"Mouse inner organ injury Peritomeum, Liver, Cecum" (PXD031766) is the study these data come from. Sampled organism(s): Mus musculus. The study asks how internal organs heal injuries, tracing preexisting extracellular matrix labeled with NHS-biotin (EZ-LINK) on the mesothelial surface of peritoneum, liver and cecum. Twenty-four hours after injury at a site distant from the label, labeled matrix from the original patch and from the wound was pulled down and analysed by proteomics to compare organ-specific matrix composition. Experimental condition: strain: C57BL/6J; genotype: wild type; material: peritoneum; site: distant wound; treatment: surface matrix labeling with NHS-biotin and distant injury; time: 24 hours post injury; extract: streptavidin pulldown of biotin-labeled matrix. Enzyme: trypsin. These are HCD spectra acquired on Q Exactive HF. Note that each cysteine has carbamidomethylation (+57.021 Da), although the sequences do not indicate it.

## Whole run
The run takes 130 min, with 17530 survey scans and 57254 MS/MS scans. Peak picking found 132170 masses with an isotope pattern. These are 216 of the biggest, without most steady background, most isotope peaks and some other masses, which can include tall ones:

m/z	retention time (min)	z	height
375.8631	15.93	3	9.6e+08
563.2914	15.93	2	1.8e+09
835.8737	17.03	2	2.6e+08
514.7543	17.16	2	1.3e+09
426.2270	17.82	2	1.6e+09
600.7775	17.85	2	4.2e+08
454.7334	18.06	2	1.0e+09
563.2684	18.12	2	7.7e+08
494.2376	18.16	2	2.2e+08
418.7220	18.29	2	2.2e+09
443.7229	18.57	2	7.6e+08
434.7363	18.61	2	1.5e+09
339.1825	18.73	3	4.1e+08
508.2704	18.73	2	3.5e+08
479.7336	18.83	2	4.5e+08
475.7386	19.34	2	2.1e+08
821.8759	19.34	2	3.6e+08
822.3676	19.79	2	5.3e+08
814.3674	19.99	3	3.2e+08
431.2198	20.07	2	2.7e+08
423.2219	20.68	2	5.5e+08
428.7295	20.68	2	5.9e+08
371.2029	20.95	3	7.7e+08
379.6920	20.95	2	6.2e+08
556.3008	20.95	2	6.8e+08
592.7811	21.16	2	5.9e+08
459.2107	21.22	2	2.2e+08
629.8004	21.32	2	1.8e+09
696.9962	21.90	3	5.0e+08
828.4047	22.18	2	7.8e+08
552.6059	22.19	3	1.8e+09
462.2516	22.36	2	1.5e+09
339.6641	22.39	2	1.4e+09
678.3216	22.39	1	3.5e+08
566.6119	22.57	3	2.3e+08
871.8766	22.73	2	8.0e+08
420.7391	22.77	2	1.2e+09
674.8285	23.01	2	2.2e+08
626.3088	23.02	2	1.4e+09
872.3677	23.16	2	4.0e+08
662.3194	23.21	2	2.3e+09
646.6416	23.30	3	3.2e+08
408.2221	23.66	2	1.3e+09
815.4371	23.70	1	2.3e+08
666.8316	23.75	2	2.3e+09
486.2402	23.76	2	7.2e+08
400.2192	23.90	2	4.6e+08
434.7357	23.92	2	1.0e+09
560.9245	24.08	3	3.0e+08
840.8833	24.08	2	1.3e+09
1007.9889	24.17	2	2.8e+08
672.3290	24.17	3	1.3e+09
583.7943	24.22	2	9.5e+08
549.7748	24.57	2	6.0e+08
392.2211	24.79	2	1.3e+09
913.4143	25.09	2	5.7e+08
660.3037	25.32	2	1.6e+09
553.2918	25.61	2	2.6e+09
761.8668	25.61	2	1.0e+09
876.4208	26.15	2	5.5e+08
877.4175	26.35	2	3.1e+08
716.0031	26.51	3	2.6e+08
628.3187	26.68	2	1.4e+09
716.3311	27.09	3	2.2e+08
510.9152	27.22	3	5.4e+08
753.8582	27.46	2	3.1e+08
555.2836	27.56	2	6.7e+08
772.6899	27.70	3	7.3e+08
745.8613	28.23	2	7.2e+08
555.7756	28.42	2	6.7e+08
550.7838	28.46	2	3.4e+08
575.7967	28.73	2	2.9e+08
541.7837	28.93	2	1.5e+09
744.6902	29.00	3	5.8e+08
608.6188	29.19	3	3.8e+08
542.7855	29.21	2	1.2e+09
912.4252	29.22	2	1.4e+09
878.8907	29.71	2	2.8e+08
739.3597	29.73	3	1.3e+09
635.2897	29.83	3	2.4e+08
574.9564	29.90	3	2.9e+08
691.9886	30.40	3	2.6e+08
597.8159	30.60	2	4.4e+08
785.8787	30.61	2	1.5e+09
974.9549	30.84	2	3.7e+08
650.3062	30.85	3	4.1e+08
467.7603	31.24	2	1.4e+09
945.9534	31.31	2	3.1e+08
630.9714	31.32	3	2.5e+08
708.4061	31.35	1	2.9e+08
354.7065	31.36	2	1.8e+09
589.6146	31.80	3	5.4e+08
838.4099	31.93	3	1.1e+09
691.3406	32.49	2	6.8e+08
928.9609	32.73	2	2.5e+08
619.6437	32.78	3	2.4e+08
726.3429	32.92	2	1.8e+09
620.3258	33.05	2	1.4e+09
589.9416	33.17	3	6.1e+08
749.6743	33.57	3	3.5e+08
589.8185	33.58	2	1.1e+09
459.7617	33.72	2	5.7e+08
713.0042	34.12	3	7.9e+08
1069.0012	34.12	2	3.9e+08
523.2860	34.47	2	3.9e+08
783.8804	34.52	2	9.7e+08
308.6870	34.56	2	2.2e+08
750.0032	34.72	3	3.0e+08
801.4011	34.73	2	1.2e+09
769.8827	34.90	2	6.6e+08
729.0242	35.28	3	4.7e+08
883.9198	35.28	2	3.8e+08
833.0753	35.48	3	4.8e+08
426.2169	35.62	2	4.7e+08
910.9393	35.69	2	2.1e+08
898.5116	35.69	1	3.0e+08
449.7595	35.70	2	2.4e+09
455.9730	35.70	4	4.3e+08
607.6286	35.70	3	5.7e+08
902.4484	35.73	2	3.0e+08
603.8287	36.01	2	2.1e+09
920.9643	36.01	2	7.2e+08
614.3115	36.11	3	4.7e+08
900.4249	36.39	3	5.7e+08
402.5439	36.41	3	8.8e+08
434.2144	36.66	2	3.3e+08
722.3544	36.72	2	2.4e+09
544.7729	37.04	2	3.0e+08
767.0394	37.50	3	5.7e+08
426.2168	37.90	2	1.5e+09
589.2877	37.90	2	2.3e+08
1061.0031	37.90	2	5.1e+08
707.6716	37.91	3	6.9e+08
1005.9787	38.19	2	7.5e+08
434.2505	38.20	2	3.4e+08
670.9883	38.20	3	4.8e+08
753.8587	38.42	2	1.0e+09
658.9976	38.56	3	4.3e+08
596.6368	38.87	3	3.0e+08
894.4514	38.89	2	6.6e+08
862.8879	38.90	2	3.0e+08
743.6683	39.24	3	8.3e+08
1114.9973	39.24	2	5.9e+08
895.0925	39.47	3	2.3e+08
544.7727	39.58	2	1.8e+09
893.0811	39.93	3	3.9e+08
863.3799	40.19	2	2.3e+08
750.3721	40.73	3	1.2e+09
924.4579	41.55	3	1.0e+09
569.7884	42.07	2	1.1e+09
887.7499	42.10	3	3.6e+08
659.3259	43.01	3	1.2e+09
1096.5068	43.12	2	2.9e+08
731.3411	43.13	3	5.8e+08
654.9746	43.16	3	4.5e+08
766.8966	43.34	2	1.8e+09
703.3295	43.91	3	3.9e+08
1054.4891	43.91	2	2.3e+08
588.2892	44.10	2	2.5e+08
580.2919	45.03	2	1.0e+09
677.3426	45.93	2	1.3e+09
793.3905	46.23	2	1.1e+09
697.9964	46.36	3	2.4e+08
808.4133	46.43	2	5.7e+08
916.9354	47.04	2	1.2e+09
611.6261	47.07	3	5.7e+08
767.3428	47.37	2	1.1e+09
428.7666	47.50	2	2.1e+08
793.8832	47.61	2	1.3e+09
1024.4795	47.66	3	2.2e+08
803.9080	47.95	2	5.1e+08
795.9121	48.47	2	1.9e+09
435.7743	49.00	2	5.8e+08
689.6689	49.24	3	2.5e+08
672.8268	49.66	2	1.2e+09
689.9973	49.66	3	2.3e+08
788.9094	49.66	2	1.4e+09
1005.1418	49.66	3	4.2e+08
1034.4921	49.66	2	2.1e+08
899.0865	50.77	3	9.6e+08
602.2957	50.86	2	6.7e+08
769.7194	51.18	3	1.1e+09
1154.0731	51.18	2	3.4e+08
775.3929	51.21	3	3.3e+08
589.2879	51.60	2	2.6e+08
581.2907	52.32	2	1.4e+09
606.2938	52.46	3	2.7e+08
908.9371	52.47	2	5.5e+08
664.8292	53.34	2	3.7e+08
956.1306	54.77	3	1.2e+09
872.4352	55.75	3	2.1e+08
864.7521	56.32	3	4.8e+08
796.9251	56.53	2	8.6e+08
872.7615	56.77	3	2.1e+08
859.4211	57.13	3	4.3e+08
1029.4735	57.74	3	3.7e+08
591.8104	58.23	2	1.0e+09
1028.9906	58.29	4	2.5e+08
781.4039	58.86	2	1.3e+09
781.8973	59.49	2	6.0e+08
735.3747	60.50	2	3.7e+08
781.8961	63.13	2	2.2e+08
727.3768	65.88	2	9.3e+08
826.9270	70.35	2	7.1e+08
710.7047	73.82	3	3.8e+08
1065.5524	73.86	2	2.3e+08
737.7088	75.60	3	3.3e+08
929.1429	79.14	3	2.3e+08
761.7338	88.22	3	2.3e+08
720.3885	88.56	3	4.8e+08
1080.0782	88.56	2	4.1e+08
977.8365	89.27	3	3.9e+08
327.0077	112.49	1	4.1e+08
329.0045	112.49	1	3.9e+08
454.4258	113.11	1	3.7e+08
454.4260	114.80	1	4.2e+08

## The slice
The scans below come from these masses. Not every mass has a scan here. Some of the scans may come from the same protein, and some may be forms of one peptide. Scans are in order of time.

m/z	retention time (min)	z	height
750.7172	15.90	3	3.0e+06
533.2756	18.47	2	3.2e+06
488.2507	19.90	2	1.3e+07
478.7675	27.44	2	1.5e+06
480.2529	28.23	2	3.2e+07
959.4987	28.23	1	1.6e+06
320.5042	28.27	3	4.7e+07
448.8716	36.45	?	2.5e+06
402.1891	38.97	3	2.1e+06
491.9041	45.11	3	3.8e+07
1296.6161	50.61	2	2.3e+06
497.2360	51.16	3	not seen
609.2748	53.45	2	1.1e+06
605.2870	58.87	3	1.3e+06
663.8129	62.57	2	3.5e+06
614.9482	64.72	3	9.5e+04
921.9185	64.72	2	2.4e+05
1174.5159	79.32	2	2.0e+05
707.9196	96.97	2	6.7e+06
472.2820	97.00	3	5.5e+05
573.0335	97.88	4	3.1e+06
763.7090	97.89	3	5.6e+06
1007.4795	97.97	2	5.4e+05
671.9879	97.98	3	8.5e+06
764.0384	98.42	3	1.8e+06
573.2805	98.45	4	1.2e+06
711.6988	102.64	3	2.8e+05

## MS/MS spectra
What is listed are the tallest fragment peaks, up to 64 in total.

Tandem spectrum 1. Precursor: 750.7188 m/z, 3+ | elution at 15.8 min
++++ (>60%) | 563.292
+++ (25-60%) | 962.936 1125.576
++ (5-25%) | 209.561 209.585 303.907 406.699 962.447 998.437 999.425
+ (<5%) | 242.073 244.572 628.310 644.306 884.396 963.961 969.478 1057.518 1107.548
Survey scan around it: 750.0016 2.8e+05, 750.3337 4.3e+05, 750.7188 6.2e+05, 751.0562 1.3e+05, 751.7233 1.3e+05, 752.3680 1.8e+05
Ions assigned: no assignments
Peptide matches: no confident match

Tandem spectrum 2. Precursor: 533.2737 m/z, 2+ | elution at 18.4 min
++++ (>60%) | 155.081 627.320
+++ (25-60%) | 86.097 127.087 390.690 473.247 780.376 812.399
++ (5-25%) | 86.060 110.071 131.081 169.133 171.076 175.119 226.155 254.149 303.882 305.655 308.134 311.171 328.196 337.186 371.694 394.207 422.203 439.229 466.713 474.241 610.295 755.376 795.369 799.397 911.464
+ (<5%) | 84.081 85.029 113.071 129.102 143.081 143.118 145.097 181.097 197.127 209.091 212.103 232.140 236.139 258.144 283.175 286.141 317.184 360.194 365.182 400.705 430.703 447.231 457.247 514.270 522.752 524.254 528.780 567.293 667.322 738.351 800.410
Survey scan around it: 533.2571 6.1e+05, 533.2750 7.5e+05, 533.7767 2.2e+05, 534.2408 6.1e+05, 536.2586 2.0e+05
Ions assigned:
175.119  y(1)
232.140  y(2)
360.194  y(3)
457.247  y(4)
514.270  y(5)
627.320  y(6)
755.376  y(7)
812.399  y(8)
911.464  y(9)
155.081  b(2)
254.149  b(3)
311.171  b(4)
439.229  b(5)
610.295  y(6)-NH3
305.655  y(6)-NH3(2+)
738.351  y(7)-NH3
795.369  y(8)-NH3
236.139  b(3)-H2O
422.203  b(5)-NH3
127.087  a(2)
226.155  a(3)
283.175  a(4)
143.081  int(P(+15.99)G-CO)
169.133  int(PV-CO)
171.076  int(P(+15.99)G)
197.127  int(PV)
Peptide matches:
* GPVGQP(+15.99)GPQGR, leaning

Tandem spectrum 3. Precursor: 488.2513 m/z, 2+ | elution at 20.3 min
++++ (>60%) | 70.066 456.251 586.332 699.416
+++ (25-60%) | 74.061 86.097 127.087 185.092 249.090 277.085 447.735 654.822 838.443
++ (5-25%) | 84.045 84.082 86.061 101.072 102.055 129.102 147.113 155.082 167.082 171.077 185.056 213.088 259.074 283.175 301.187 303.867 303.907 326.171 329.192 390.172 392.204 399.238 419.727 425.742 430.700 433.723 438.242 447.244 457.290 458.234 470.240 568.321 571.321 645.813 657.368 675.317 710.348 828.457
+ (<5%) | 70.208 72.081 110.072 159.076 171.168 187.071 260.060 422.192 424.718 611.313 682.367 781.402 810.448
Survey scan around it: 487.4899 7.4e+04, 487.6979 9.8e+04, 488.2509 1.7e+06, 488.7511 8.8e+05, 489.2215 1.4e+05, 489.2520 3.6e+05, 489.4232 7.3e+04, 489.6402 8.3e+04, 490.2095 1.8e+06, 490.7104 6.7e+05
Ions assigned:
147.113  y(1)
301.187  y(3)
457.290  y(4)
586.332  y(5)
699.416  y(6)
828.457  y(7)
277.085  b(2)
390.172  b(3)
675.317  b(5)
129.102  y(1)-H2O
283.175  y(3)-H2O
568.321  y(5)-H2O
810.448  y(7)-H2O
213.088  b(2)-CH4SO
259.074  b(2)-H2O
326.171  b(3)-CH4SO
611.313  b(5)-CH4SO
249.090  a(2)
456.251  prec-CH4SO(2+)
127.087  int(PG-CO)
155.082  int(PG)
399.238  int(LER)
70.066  imm. P
84.045  imm. E-H2O
84.082  imm. K-NH3
86.097  imm. L/I
102.055  imm. E
Peptide matches:
* M(+15.99)ELERPGK, confident

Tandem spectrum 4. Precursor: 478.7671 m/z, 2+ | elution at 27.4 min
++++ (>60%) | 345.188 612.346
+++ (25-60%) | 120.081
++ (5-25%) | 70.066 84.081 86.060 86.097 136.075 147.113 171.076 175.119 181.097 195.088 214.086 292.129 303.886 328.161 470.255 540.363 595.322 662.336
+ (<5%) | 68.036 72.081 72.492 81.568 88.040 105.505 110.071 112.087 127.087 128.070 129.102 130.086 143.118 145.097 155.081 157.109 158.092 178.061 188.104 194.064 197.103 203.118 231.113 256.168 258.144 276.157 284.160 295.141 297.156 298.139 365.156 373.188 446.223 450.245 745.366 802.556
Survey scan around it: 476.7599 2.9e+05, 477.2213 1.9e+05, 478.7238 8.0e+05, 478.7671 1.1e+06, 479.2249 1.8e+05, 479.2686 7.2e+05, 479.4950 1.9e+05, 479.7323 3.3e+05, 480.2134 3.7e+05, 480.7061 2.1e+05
Ions assigned: no assignments
Peptide matches: not identified

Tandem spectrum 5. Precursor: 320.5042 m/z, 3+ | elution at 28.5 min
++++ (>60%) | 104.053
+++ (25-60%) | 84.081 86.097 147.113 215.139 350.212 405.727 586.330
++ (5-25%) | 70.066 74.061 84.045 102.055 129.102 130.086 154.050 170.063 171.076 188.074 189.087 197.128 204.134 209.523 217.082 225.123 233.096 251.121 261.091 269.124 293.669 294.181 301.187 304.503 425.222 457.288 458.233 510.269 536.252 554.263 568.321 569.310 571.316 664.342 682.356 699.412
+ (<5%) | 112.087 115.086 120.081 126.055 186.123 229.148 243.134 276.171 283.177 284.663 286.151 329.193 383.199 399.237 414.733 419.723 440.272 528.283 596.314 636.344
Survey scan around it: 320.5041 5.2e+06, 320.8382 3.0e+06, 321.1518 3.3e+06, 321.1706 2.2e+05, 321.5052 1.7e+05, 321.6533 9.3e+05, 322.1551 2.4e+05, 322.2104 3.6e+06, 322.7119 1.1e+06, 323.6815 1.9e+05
Compared with scan 3, the neutral mass is about 16.00 Da lighter. Recurring here: scan 3's y(1), y(3), y(4), y(5) and y(6). Moved by the same mass: scan 3's b(2) to 261.091.
Ions assigned:
147.113  y(1)
74.061  y(1)(2+)
204.134  y(2)
301.187  y(3)
457.288  y(4)
229.148  y(4)(2+)
586.330  y(5)
293.669  y(5)(2+)
699.412  y(6)
350.212  y(6)(2+)
414.733  y(7)(2+)
261.091  b(2)
129.102  y(1)-H2O
130.086  y(1)-NH3
186.123  y(2)-H2O
283.177  y(3)-H2O
568.321  y(5)-H2O
569.310  y(5)-NH3
284.663  y(5)-H2O(2+)
405.727  y(7)-H2O(2+)
233.096  a(2)
215.139  int(EL-CO)
225.123  int(EL-H2O)
243.134  int(EL)
286.151  int(ER)
399.237  int(LER)
70.066  imm. P
84.045  imm. E-H2O
84.081  imm. K-NH3
86.097  imm. L/I
102.055  imm. E
104.053  imm. M
112.087  imm. R-NH3
Peptide matches:
* MELERPGK, confident

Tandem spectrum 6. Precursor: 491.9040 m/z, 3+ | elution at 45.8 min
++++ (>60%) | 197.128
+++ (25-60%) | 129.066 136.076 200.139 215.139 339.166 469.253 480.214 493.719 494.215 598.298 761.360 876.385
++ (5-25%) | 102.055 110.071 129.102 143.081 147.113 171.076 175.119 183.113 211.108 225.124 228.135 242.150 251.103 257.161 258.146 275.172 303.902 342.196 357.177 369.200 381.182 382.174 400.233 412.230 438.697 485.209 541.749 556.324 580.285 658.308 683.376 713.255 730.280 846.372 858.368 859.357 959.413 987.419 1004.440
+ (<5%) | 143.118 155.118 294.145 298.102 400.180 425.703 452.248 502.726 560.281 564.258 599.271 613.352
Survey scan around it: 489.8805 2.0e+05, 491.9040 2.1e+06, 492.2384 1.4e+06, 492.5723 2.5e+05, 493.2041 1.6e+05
Ions assigned:
147.113  y(1)
275.172  y(2)
412.230  y(3)
469.253  y(4)
598.298  y(5)
761.360  y(6)
381.182  y(6)(2+)
876.385  y(7)
438.697  y(7)(2+)
1004.440  y(8)
502.726  y(8)(2+)
357.177  b(3)
129.102  y(1)-H2O
257.161  y(2)-H2O
258.146  y(2)-NH3
580.285  y(5)-H2O
858.368  y(7)-H2O
859.357  y(7)-NH3
987.419  y(8)-NH3
493.719  y(8)-H2O(2+)
494.215  y(8)-NH3(2+)
225.124  b(2)-H2O
339.166  b(3)-H2O
452.248  b(4)-H2O
102.055  a(1)
215.139  a(2)
200.139  int(IN-CO)
228.135  int(IN)
242.150  int(LQ)
110.071  imm. H
136.076  imm. Y
Peptide matches:
* EINLQDYEGHQK, confident

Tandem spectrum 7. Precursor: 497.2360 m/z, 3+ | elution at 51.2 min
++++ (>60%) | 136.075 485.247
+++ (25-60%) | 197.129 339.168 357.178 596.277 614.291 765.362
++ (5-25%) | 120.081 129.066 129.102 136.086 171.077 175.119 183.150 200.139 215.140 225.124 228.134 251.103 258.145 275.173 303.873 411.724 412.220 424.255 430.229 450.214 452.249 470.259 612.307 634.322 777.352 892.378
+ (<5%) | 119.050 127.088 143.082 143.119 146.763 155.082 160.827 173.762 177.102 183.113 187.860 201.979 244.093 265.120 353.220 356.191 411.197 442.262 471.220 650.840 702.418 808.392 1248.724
Against scan 6, this peptide measures about 16.00 Da heavier. The peaks in common include scan 6's b(3) and y(2). Moved by the same mass: that scan's y(4) to 485.247, y(5) to 614.291, y(6) to 777.352, y(7) to 892.378.
Ions assigned:
275.173  y(2)
485.247  y(4)
614.291  y(5)
777.352  y(6)
892.378  y(7)
357.178  b(3)
470.259  b(4)
129.102  y(1)-H2O
258.145  y(2)-NH3
411.197  y(3)-NH3
596.277  y(5)-H2O
225.124  b(2)-H2O
339.168  b(3)-H2O
452.249  b(4)-H2O
215.140  a(2)
200.139  int(IN-CO)
228.134  int(IN)
244.093  int(QD)
356.191  int(NLQ)
471.220  int(NLQD)
136.075  imm. Y
Peptide matches:
* EINLQDYEGH(+15.99)QK, leaning

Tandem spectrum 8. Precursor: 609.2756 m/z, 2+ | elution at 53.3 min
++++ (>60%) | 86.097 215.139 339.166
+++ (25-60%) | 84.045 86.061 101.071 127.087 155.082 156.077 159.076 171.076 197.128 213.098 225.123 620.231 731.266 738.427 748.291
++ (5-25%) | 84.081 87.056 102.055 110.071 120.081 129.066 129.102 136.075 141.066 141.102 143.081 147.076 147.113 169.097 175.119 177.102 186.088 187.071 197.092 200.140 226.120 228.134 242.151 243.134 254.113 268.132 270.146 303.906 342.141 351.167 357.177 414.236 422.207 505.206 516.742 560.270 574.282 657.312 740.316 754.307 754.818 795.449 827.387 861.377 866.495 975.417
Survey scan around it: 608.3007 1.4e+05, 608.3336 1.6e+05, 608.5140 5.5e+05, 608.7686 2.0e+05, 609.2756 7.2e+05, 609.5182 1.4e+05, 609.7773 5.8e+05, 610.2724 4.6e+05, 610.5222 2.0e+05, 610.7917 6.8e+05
Against scan 6, the neutral mass is about 256.15 Da lighter. Shared peaks include that scan's b(3). Shifted by that mass: that scan's y(3) to 156.077 (y(1) here), y(4) to 213.098 (y(2) here), y(5) to 342.141 (y(3) here), y(6) to 505.206 (y(4) here), y(7) to 620.231 (y(5) here).
Ions assigned:
156.077  y(1)
213.098  y(2)
342.141  y(3)
505.206  y(4)
620.231  y(5)
748.291  y(6)
861.377  y(7)
975.417  y(8)
243.134  b(2)
357.177  b(3)
731.266  y(6)-NH3
225.123  b(2)-H2O
339.166  b(3)-H2O
102.055  a(1)
215.139  a(2)
159.076  int(EG-CO)
187.071  int(EG)
200.140  int(IN-CO)
228.134  int(IN)
242.151  int(LQ)
84.045  imm. E-H2O
86.097  imm. L/I
87.056  imm. N
101.071  imm. Q
110.071  imm. H
136.075  imm. Y
Peptide matches:
* EINLQDYEGH, confident

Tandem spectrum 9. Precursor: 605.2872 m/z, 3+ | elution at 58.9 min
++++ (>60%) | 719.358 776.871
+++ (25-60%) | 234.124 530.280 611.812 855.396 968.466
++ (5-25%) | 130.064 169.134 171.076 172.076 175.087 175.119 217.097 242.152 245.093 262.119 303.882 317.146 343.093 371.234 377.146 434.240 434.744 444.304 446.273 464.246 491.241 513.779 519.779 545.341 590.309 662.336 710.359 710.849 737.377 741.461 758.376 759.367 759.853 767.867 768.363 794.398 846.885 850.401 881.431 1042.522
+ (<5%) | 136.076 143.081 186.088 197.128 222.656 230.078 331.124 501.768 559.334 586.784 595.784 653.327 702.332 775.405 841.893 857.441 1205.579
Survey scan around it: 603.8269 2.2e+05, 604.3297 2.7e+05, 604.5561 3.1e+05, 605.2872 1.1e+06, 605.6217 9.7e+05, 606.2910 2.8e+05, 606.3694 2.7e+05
Ions assigned:
175.119  y(1)
444.304  y(3)
222.656  y(3)(2+)
559.334  y(4)
775.405  y(6)
501.768  y(8)(2+)
530.280  y(9)(2+)
611.812  y(10)(2+)
662.336  y(11)(2+)
719.358  y(12)(2+)
776.871  y(13)(2+)
850.401  y(14)(2+)
262.119  b(2)
377.146  b(3)
758.376  y(6)-NH3
857.441  y(7)-NH3
1042.522  y(9)-NH3
653.327  y(11)-H2O(2+)
710.359  y(12)-H2O(2+)
710.849  y(12)-NH3(2+)
767.867  y(13)-H2O(2+)
768.363  y(13)-NH3(2+)
841.893  y(14)-NH3(2+)
245.093  b(2)-NH3
234.124  a(2)
186.088  int(GQ)
230.078  int(DN)
331.124  int(DNT)
136.076  imm. Y
Peptide matches:
* NFDNTYGQVSEDLRR, confident

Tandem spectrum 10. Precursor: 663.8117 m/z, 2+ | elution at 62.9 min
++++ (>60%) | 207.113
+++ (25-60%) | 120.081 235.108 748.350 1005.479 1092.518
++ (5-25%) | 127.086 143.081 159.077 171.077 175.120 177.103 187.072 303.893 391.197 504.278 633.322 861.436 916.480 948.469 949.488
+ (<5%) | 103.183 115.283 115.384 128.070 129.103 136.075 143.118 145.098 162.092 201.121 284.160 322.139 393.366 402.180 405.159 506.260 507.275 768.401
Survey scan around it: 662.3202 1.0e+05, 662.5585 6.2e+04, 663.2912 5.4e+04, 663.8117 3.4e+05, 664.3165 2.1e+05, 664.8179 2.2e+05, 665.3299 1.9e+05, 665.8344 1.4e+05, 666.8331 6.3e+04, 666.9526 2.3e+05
Ions assigned:
175.120  y(1)
391.197  y(3)
504.278  y(4)
633.322  y(5)
748.350  y(6)
861.436  y(7)
948.469  y(8)
1005.479  y(9)
1092.518  y(10)
235.108  b(2)
322.139  b(3)
207.113  a(2)
120.081  imm. F
Peptide matches:
* SFSGSLDELSER, confident

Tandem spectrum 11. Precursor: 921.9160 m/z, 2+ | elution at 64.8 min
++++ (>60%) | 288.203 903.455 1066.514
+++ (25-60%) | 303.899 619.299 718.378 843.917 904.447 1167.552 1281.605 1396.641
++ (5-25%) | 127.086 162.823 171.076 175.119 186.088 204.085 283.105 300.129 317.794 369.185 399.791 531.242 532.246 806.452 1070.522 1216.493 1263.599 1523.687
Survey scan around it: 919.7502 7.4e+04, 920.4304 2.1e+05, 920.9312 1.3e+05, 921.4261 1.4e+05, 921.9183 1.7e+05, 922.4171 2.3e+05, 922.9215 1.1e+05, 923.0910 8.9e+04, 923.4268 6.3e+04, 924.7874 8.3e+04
Ions assigned:
175.119  y(1)
288.203  y(2)
619.299  y(5)
718.378  y(6)
903.455  y(8)
1066.514  y(9)
1167.552  y(10)
1281.605  y(11)
1396.641  y(12)
186.088  b(2)
300.129  b(3)
1263.599  y(11)-H2O
283.105  b(3)-NH3
Peptide matches:
* ANNFDNTYGQVSEDLR, confident

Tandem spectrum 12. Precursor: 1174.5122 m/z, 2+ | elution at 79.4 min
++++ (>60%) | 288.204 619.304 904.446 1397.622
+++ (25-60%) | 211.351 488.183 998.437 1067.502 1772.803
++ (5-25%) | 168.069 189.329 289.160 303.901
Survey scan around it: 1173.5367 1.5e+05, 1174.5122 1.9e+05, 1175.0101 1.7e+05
Ions assigned:
288.204  y(2)
619.304  y(5)
904.446  y(8)
1067.502  y(9)
1397.622  y(12)
1772.803  y(15)
488.183  b(5)-NH3
Peptide matches:
* GDFANANNFDNTYGQ(+0.98)VSEDLR, fairly confident

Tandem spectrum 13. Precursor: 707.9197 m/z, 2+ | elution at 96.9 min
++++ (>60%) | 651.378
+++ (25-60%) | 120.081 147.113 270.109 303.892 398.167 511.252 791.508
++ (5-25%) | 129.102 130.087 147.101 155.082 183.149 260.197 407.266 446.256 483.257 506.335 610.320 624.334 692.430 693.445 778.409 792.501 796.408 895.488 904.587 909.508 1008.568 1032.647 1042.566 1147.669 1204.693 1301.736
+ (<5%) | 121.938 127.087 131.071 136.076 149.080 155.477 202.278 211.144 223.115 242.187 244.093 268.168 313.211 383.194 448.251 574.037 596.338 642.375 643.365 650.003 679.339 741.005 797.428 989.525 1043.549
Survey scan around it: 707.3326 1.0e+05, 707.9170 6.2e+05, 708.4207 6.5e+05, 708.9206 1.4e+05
Ions assigned:
147.113  y(1)
260.197  y(2)
407.266  y(3)
506.335  y(4)
692.430  y(6)
791.508  y(7)
904.587  y(8)
1032.647  y(9)
1147.669  y(10)
1204.693  y(11)
1301.736  y(12)
651.378  y(12)(2+)
211.144  b(2)
268.168  b(3)
383.194  b(4)
511.252  b(5)
624.334  b(6)
909.508  b(9)
1008.568  b(10)
129.102  y(1)-H2O
130.087  y(1)-NH3
242.187  y(2)-H2O
642.375  y(12)-H2O(2+)
183.149  a(2)
483.257  a(5)
596.338  a(6)
127.087  int(PG-CO)
155.082  int(PG)
244.093  int(DQ)
270.109  int(PGD)
398.167  int(PGDQ)
610.320  int(PGDQIV)
120.081  imm. F
Peptide matches:
* IPGDQIVSVVFIK, confident

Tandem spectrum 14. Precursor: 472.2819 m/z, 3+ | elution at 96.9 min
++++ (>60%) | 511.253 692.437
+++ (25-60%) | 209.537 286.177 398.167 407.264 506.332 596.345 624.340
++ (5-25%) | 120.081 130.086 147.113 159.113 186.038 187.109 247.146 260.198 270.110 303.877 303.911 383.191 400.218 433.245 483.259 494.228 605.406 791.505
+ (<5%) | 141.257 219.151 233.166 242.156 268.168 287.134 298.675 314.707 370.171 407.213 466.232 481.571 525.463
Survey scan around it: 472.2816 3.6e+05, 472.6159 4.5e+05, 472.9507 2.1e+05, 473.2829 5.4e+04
The same neutral mass as scan 13, in a different charge state and at about the same time. Shared peaks include that scan's b(5), b(6), y(1), y(2), y(3), y(4), y(6) and y(7).
Ions assigned:
147.113  y(1)
260.198  y(2)
407.264  y(3)
506.332  y(4)
605.406  y(5)
692.437  y(6)
791.505  y(7)
268.168  b(3)
383.191  b(4)
511.253  b(5)
624.340  b(6)
130.086  y(1)-NH3
494.228  b(5)-NH3
483.259  a(5)
596.345  a(6)
159.113  int(VS-CO)
187.109  int(VS)
219.151  int(VF-CO)
247.146  int(VF)
270.110  int(PGD)
286.177  int(VSV)
398.167  int(PGDQ)
433.245  int(SVVF)
120.081  imm. F
Peptide matches:
* IPGDQIVSVVFIK, confident

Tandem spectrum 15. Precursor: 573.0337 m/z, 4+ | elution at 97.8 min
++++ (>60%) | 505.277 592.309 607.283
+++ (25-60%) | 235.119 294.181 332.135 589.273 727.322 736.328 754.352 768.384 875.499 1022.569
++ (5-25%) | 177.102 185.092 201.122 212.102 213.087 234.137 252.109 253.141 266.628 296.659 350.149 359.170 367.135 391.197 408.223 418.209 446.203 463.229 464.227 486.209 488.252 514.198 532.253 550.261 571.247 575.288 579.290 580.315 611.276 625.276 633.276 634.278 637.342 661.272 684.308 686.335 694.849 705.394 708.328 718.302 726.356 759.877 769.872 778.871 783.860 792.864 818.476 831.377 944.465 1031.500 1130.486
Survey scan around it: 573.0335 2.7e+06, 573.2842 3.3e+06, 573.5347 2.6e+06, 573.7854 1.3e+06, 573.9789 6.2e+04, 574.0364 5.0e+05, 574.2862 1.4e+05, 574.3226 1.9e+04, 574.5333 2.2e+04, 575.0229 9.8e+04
Ions assigned:
294.181  y(2)
408.223  y(3)
505.277  y(4)
253.141  y(4)(2+)
592.309  y(5)
296.659  y(5)(2+)
705.394  y(6)
818.476  y(7)
875.499  y(8)
1022.569  y(9)
580.315  y(10)(2+)
637.342  y(11)(2+)
694.849  y(12)(2+)
768.384  y(13)(2+)
235.119  b(2)
350.149  b(3)
463.229  b(4)
550.261  b(5)
607.283  b(6)
754.352  b(7)
1130.486  b(10)
634.278  b(11)(2+)
736.328  b(13)(2+)
792.864  b(14)(2+)
391.197  y(3)-NH3
488.252  y(4)-NH3
575.288  y(5)-NH3
686.335  y(12)-NH3(2+)
759.877  y(13)-NH3(2+)
332.135  b(3)-H2O
532.253  b(5)-H2O
266.628  b(5)-H2O(2+)
589.273  b(6)-H2O
625.276  b(11)-H2O(2+)
727.322  b(13)-H2O(2+)
783.860  b(14)-H2O(2+)
579.290  a(6)
726.356  a(7)
185.092  int(SP)
201.122  int(LS)
212.102  int(PN)
213.087  int(PD)
252.109  int(NH)
359.170  int(PNF)
367.135  int(DNH)
446.203  int(SPNF)
Peptide matches:
* HPDLSGFFDNHFGLISPNFK, confident

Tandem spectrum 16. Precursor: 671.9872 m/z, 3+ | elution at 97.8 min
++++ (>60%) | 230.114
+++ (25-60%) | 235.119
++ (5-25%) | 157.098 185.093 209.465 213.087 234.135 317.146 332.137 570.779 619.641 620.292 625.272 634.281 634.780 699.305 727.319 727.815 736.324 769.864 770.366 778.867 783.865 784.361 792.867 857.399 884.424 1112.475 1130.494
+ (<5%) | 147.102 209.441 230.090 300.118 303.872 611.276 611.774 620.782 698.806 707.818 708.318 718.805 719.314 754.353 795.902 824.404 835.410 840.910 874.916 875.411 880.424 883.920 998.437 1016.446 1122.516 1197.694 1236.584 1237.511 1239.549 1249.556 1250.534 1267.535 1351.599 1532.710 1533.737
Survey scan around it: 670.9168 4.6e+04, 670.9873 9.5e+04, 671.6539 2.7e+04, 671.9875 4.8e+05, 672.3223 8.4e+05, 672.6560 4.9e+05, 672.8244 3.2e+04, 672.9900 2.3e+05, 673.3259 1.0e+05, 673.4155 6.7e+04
Compared with scan 15, the neutral mass is about 275.17 Da lighter. The peaks in common include scan 15's b(2), b(7), b(10), b(11)(2+), b(13)(2+) and b(14)(2+). Moved by the same mass: scan 15's y(4) to 230.114 (y(2) here), y(5) to 317.146 (y(3) here).
Ions assigned:
230.114  y(2)
317.146  y(3)
235.119  b(2)
754.353  b(7)
1016.446  b(9)
1130.494  b(10)
634.281  b(11)(2+)
707.818  b(12)(2+)
736.324  b(13)(2+)
792.867  b(14)(2+)
213.087  y(2)-NH3
300.118  y(3)-NH3
332.137  b(3)-H2O
998.437  b(9)-H2O
1112.475  b(10)-H2O
1250.534  b(11)-NH3
625.272  b(11)-H2O(2+)
698.806  b(12)-H2O(2+)
699.305  b(12)-NH3(2+)
727.319  b(13)-H2O(2+)
727.815  b(13)-NH3(2+)
783.865  b(14)-H2O(2+)
784.361  b(14)-NH3(2+)
883.920  b(16)-H2O(2+)
157.098  int(SP-CO)
185.093  int(SP)
634.780  b(11)(2+)+i
708.318  b(12)(2+)+i
884.424  b(16)-H2O(2+)+i
Peptide matches:
* HPDLSGFFDNHFGLISPN, confident

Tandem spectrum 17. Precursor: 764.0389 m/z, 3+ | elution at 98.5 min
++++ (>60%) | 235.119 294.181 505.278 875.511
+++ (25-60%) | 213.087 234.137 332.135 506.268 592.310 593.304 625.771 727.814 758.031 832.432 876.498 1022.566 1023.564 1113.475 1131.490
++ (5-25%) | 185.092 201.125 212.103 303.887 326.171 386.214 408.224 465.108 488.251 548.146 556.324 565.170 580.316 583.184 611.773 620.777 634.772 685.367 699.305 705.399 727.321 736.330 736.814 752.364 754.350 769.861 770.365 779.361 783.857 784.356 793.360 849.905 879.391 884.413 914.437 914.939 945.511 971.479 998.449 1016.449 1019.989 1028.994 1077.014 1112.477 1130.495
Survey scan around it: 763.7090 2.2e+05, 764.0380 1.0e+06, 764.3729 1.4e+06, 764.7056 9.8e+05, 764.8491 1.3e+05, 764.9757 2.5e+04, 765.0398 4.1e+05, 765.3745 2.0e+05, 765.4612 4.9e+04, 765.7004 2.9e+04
Compared with scan 15, the neutral mass is about 0.99 Da heavier. Recurring here: scan 15's y(2), y(3), y(4), y(5), y(6), y(8), y(9) and y(10)(2+). Moved by the same mass, divided by the ion's charge: scan 15's b(10) to 1131.490, b(11)(2+) to 634.772, b(13)(2+) to 736.814, b(14)(2+) to 793.360.
Ions assigned:
294.181  y(2)
408.224  y(3)
505.278  y(4)
592.310  y(5)
705.399  y(6)
875.511  y(8)
1022.566  y(9)
580.316  y(10)(2+)
914.437  y(16)(2+)
1077.014  y(19)(2+)
235.119  b(2)
754.350  b(7)
1016.449  b(9)
1131.490  b(10)
634.772  b(11)(2+)
736.814  b(13)(2+)
793.360  b(14)(2+)
849.905  b(15)(2+)
488.251  y(4)-NH3
1019.989  y(18)-NH3(2+)
332.135  b(3)-H2O
998.449  b(9)-H2O
1113.475  b(10)-H2O
625.771  b(11)-H2O(2+)
699.305  b(12)-H2O(2+)
727.814  b(13)-H2O(2+)
784.356  b(14)-H2O(2+)
884.413  b(16)-H2O(2+)
758.031  prec-H2O(3+)
185.092  int(SP)
201.125  int(LS)
212.103  int(PN)
213.087  int(PD)
326.171  int(PDL)
1023.564  y(9)+i
Peptide matches:
* HPDLSGFFDN(+0.98)HFGLISPNFK, fairly confident

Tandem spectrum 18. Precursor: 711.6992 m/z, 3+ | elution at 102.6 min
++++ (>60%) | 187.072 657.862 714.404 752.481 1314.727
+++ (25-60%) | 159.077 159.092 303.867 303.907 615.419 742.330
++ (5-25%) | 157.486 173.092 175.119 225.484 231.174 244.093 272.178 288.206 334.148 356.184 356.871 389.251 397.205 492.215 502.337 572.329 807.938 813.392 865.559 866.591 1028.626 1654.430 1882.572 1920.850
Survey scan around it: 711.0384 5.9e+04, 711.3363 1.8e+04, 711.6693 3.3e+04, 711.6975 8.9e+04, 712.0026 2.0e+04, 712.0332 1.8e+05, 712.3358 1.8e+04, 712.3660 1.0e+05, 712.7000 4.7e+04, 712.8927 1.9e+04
Ions assigned:
175.119  y(1)
288.206  y(2)
389.251  y(3)
502.337  y(4)
615.419  y(5)
752.481  y(6)
865.559  y(7)
1028.626  y(8)
572.329  y(9)(2+)
1314.727  y(11)
657.862  y(11)(2+)
714.404  y(12)(2+)
187.072  b(2)
244.093  b(3)
159.077  a(2)
159.092  imm. W
Peptide matches:
* GEGEFWLGNDYLHLLTLR, confident

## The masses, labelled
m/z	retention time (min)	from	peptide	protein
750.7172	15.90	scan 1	unassigned	-
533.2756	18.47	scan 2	GPVGQP(+15.99)GPQGR (uncertain)	Col9a2, if the peptide is right
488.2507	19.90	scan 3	M(+15.99)ELERPGK	Fga
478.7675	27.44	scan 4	unassigned	-
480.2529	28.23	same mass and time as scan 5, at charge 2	MELERPGK	Fga
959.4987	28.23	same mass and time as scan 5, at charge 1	MELERPGK	Fga
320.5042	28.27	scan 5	MELERPGK	Fga
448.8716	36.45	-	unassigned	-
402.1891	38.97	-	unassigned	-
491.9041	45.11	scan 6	EINLQDYEGHQK	Fga
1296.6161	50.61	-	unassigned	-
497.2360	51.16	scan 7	EINLQDYEGH(+15.99)QK (uncertain)	Fga, if the peptide is right
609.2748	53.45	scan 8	EINLQDYEGH	Fga
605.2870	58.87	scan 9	NFDNTYGQVSEDLRR	Fga
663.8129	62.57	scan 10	SFSGSLDELSER	Fga
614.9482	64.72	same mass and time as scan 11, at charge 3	ANNFDNTYGQVSEDLR	Fga
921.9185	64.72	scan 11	ANNFDNTYGQVSEDLR	Fga
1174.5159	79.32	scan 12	GDFANANNFDNTYGQ(+0.98)VSEDLR	Fga
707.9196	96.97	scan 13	IPGDQIVSVVFIK	Hspg2
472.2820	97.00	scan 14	IPGDQIVSVVFIK	Hspg2
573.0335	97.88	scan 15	HPDLSGFFDNHFGLISPNFK	Fga
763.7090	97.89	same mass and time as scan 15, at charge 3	HPDLSGFFDNHFGLISPNFK	Fga
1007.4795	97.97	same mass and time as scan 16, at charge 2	HPDLSGFFDNHFGLISPN	Fga
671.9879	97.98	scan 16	HPDLSGFFDNHFGLISPN	Fga
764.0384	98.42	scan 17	HPDLSGFFDN(+0.98)HFGLISPNFK	Fga
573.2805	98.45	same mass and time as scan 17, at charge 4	HPDLSGFFDN(+0.98)HFGLISPNFK	Fga
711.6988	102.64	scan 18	GEGEFWLGNDYLHLLTLR	Fga

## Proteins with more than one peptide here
- Scans 3, 5, 6, 8, 9, 10, 11, 12, 15, 16, 17 and 18: 10 peptides of Fibrinogen alpha chain (Fga, E9PV24). These scans cover residues 116-137, 192-203, 260-267, 449-480 and 626-643 of its 789 residues. Scan 7 may belong here too.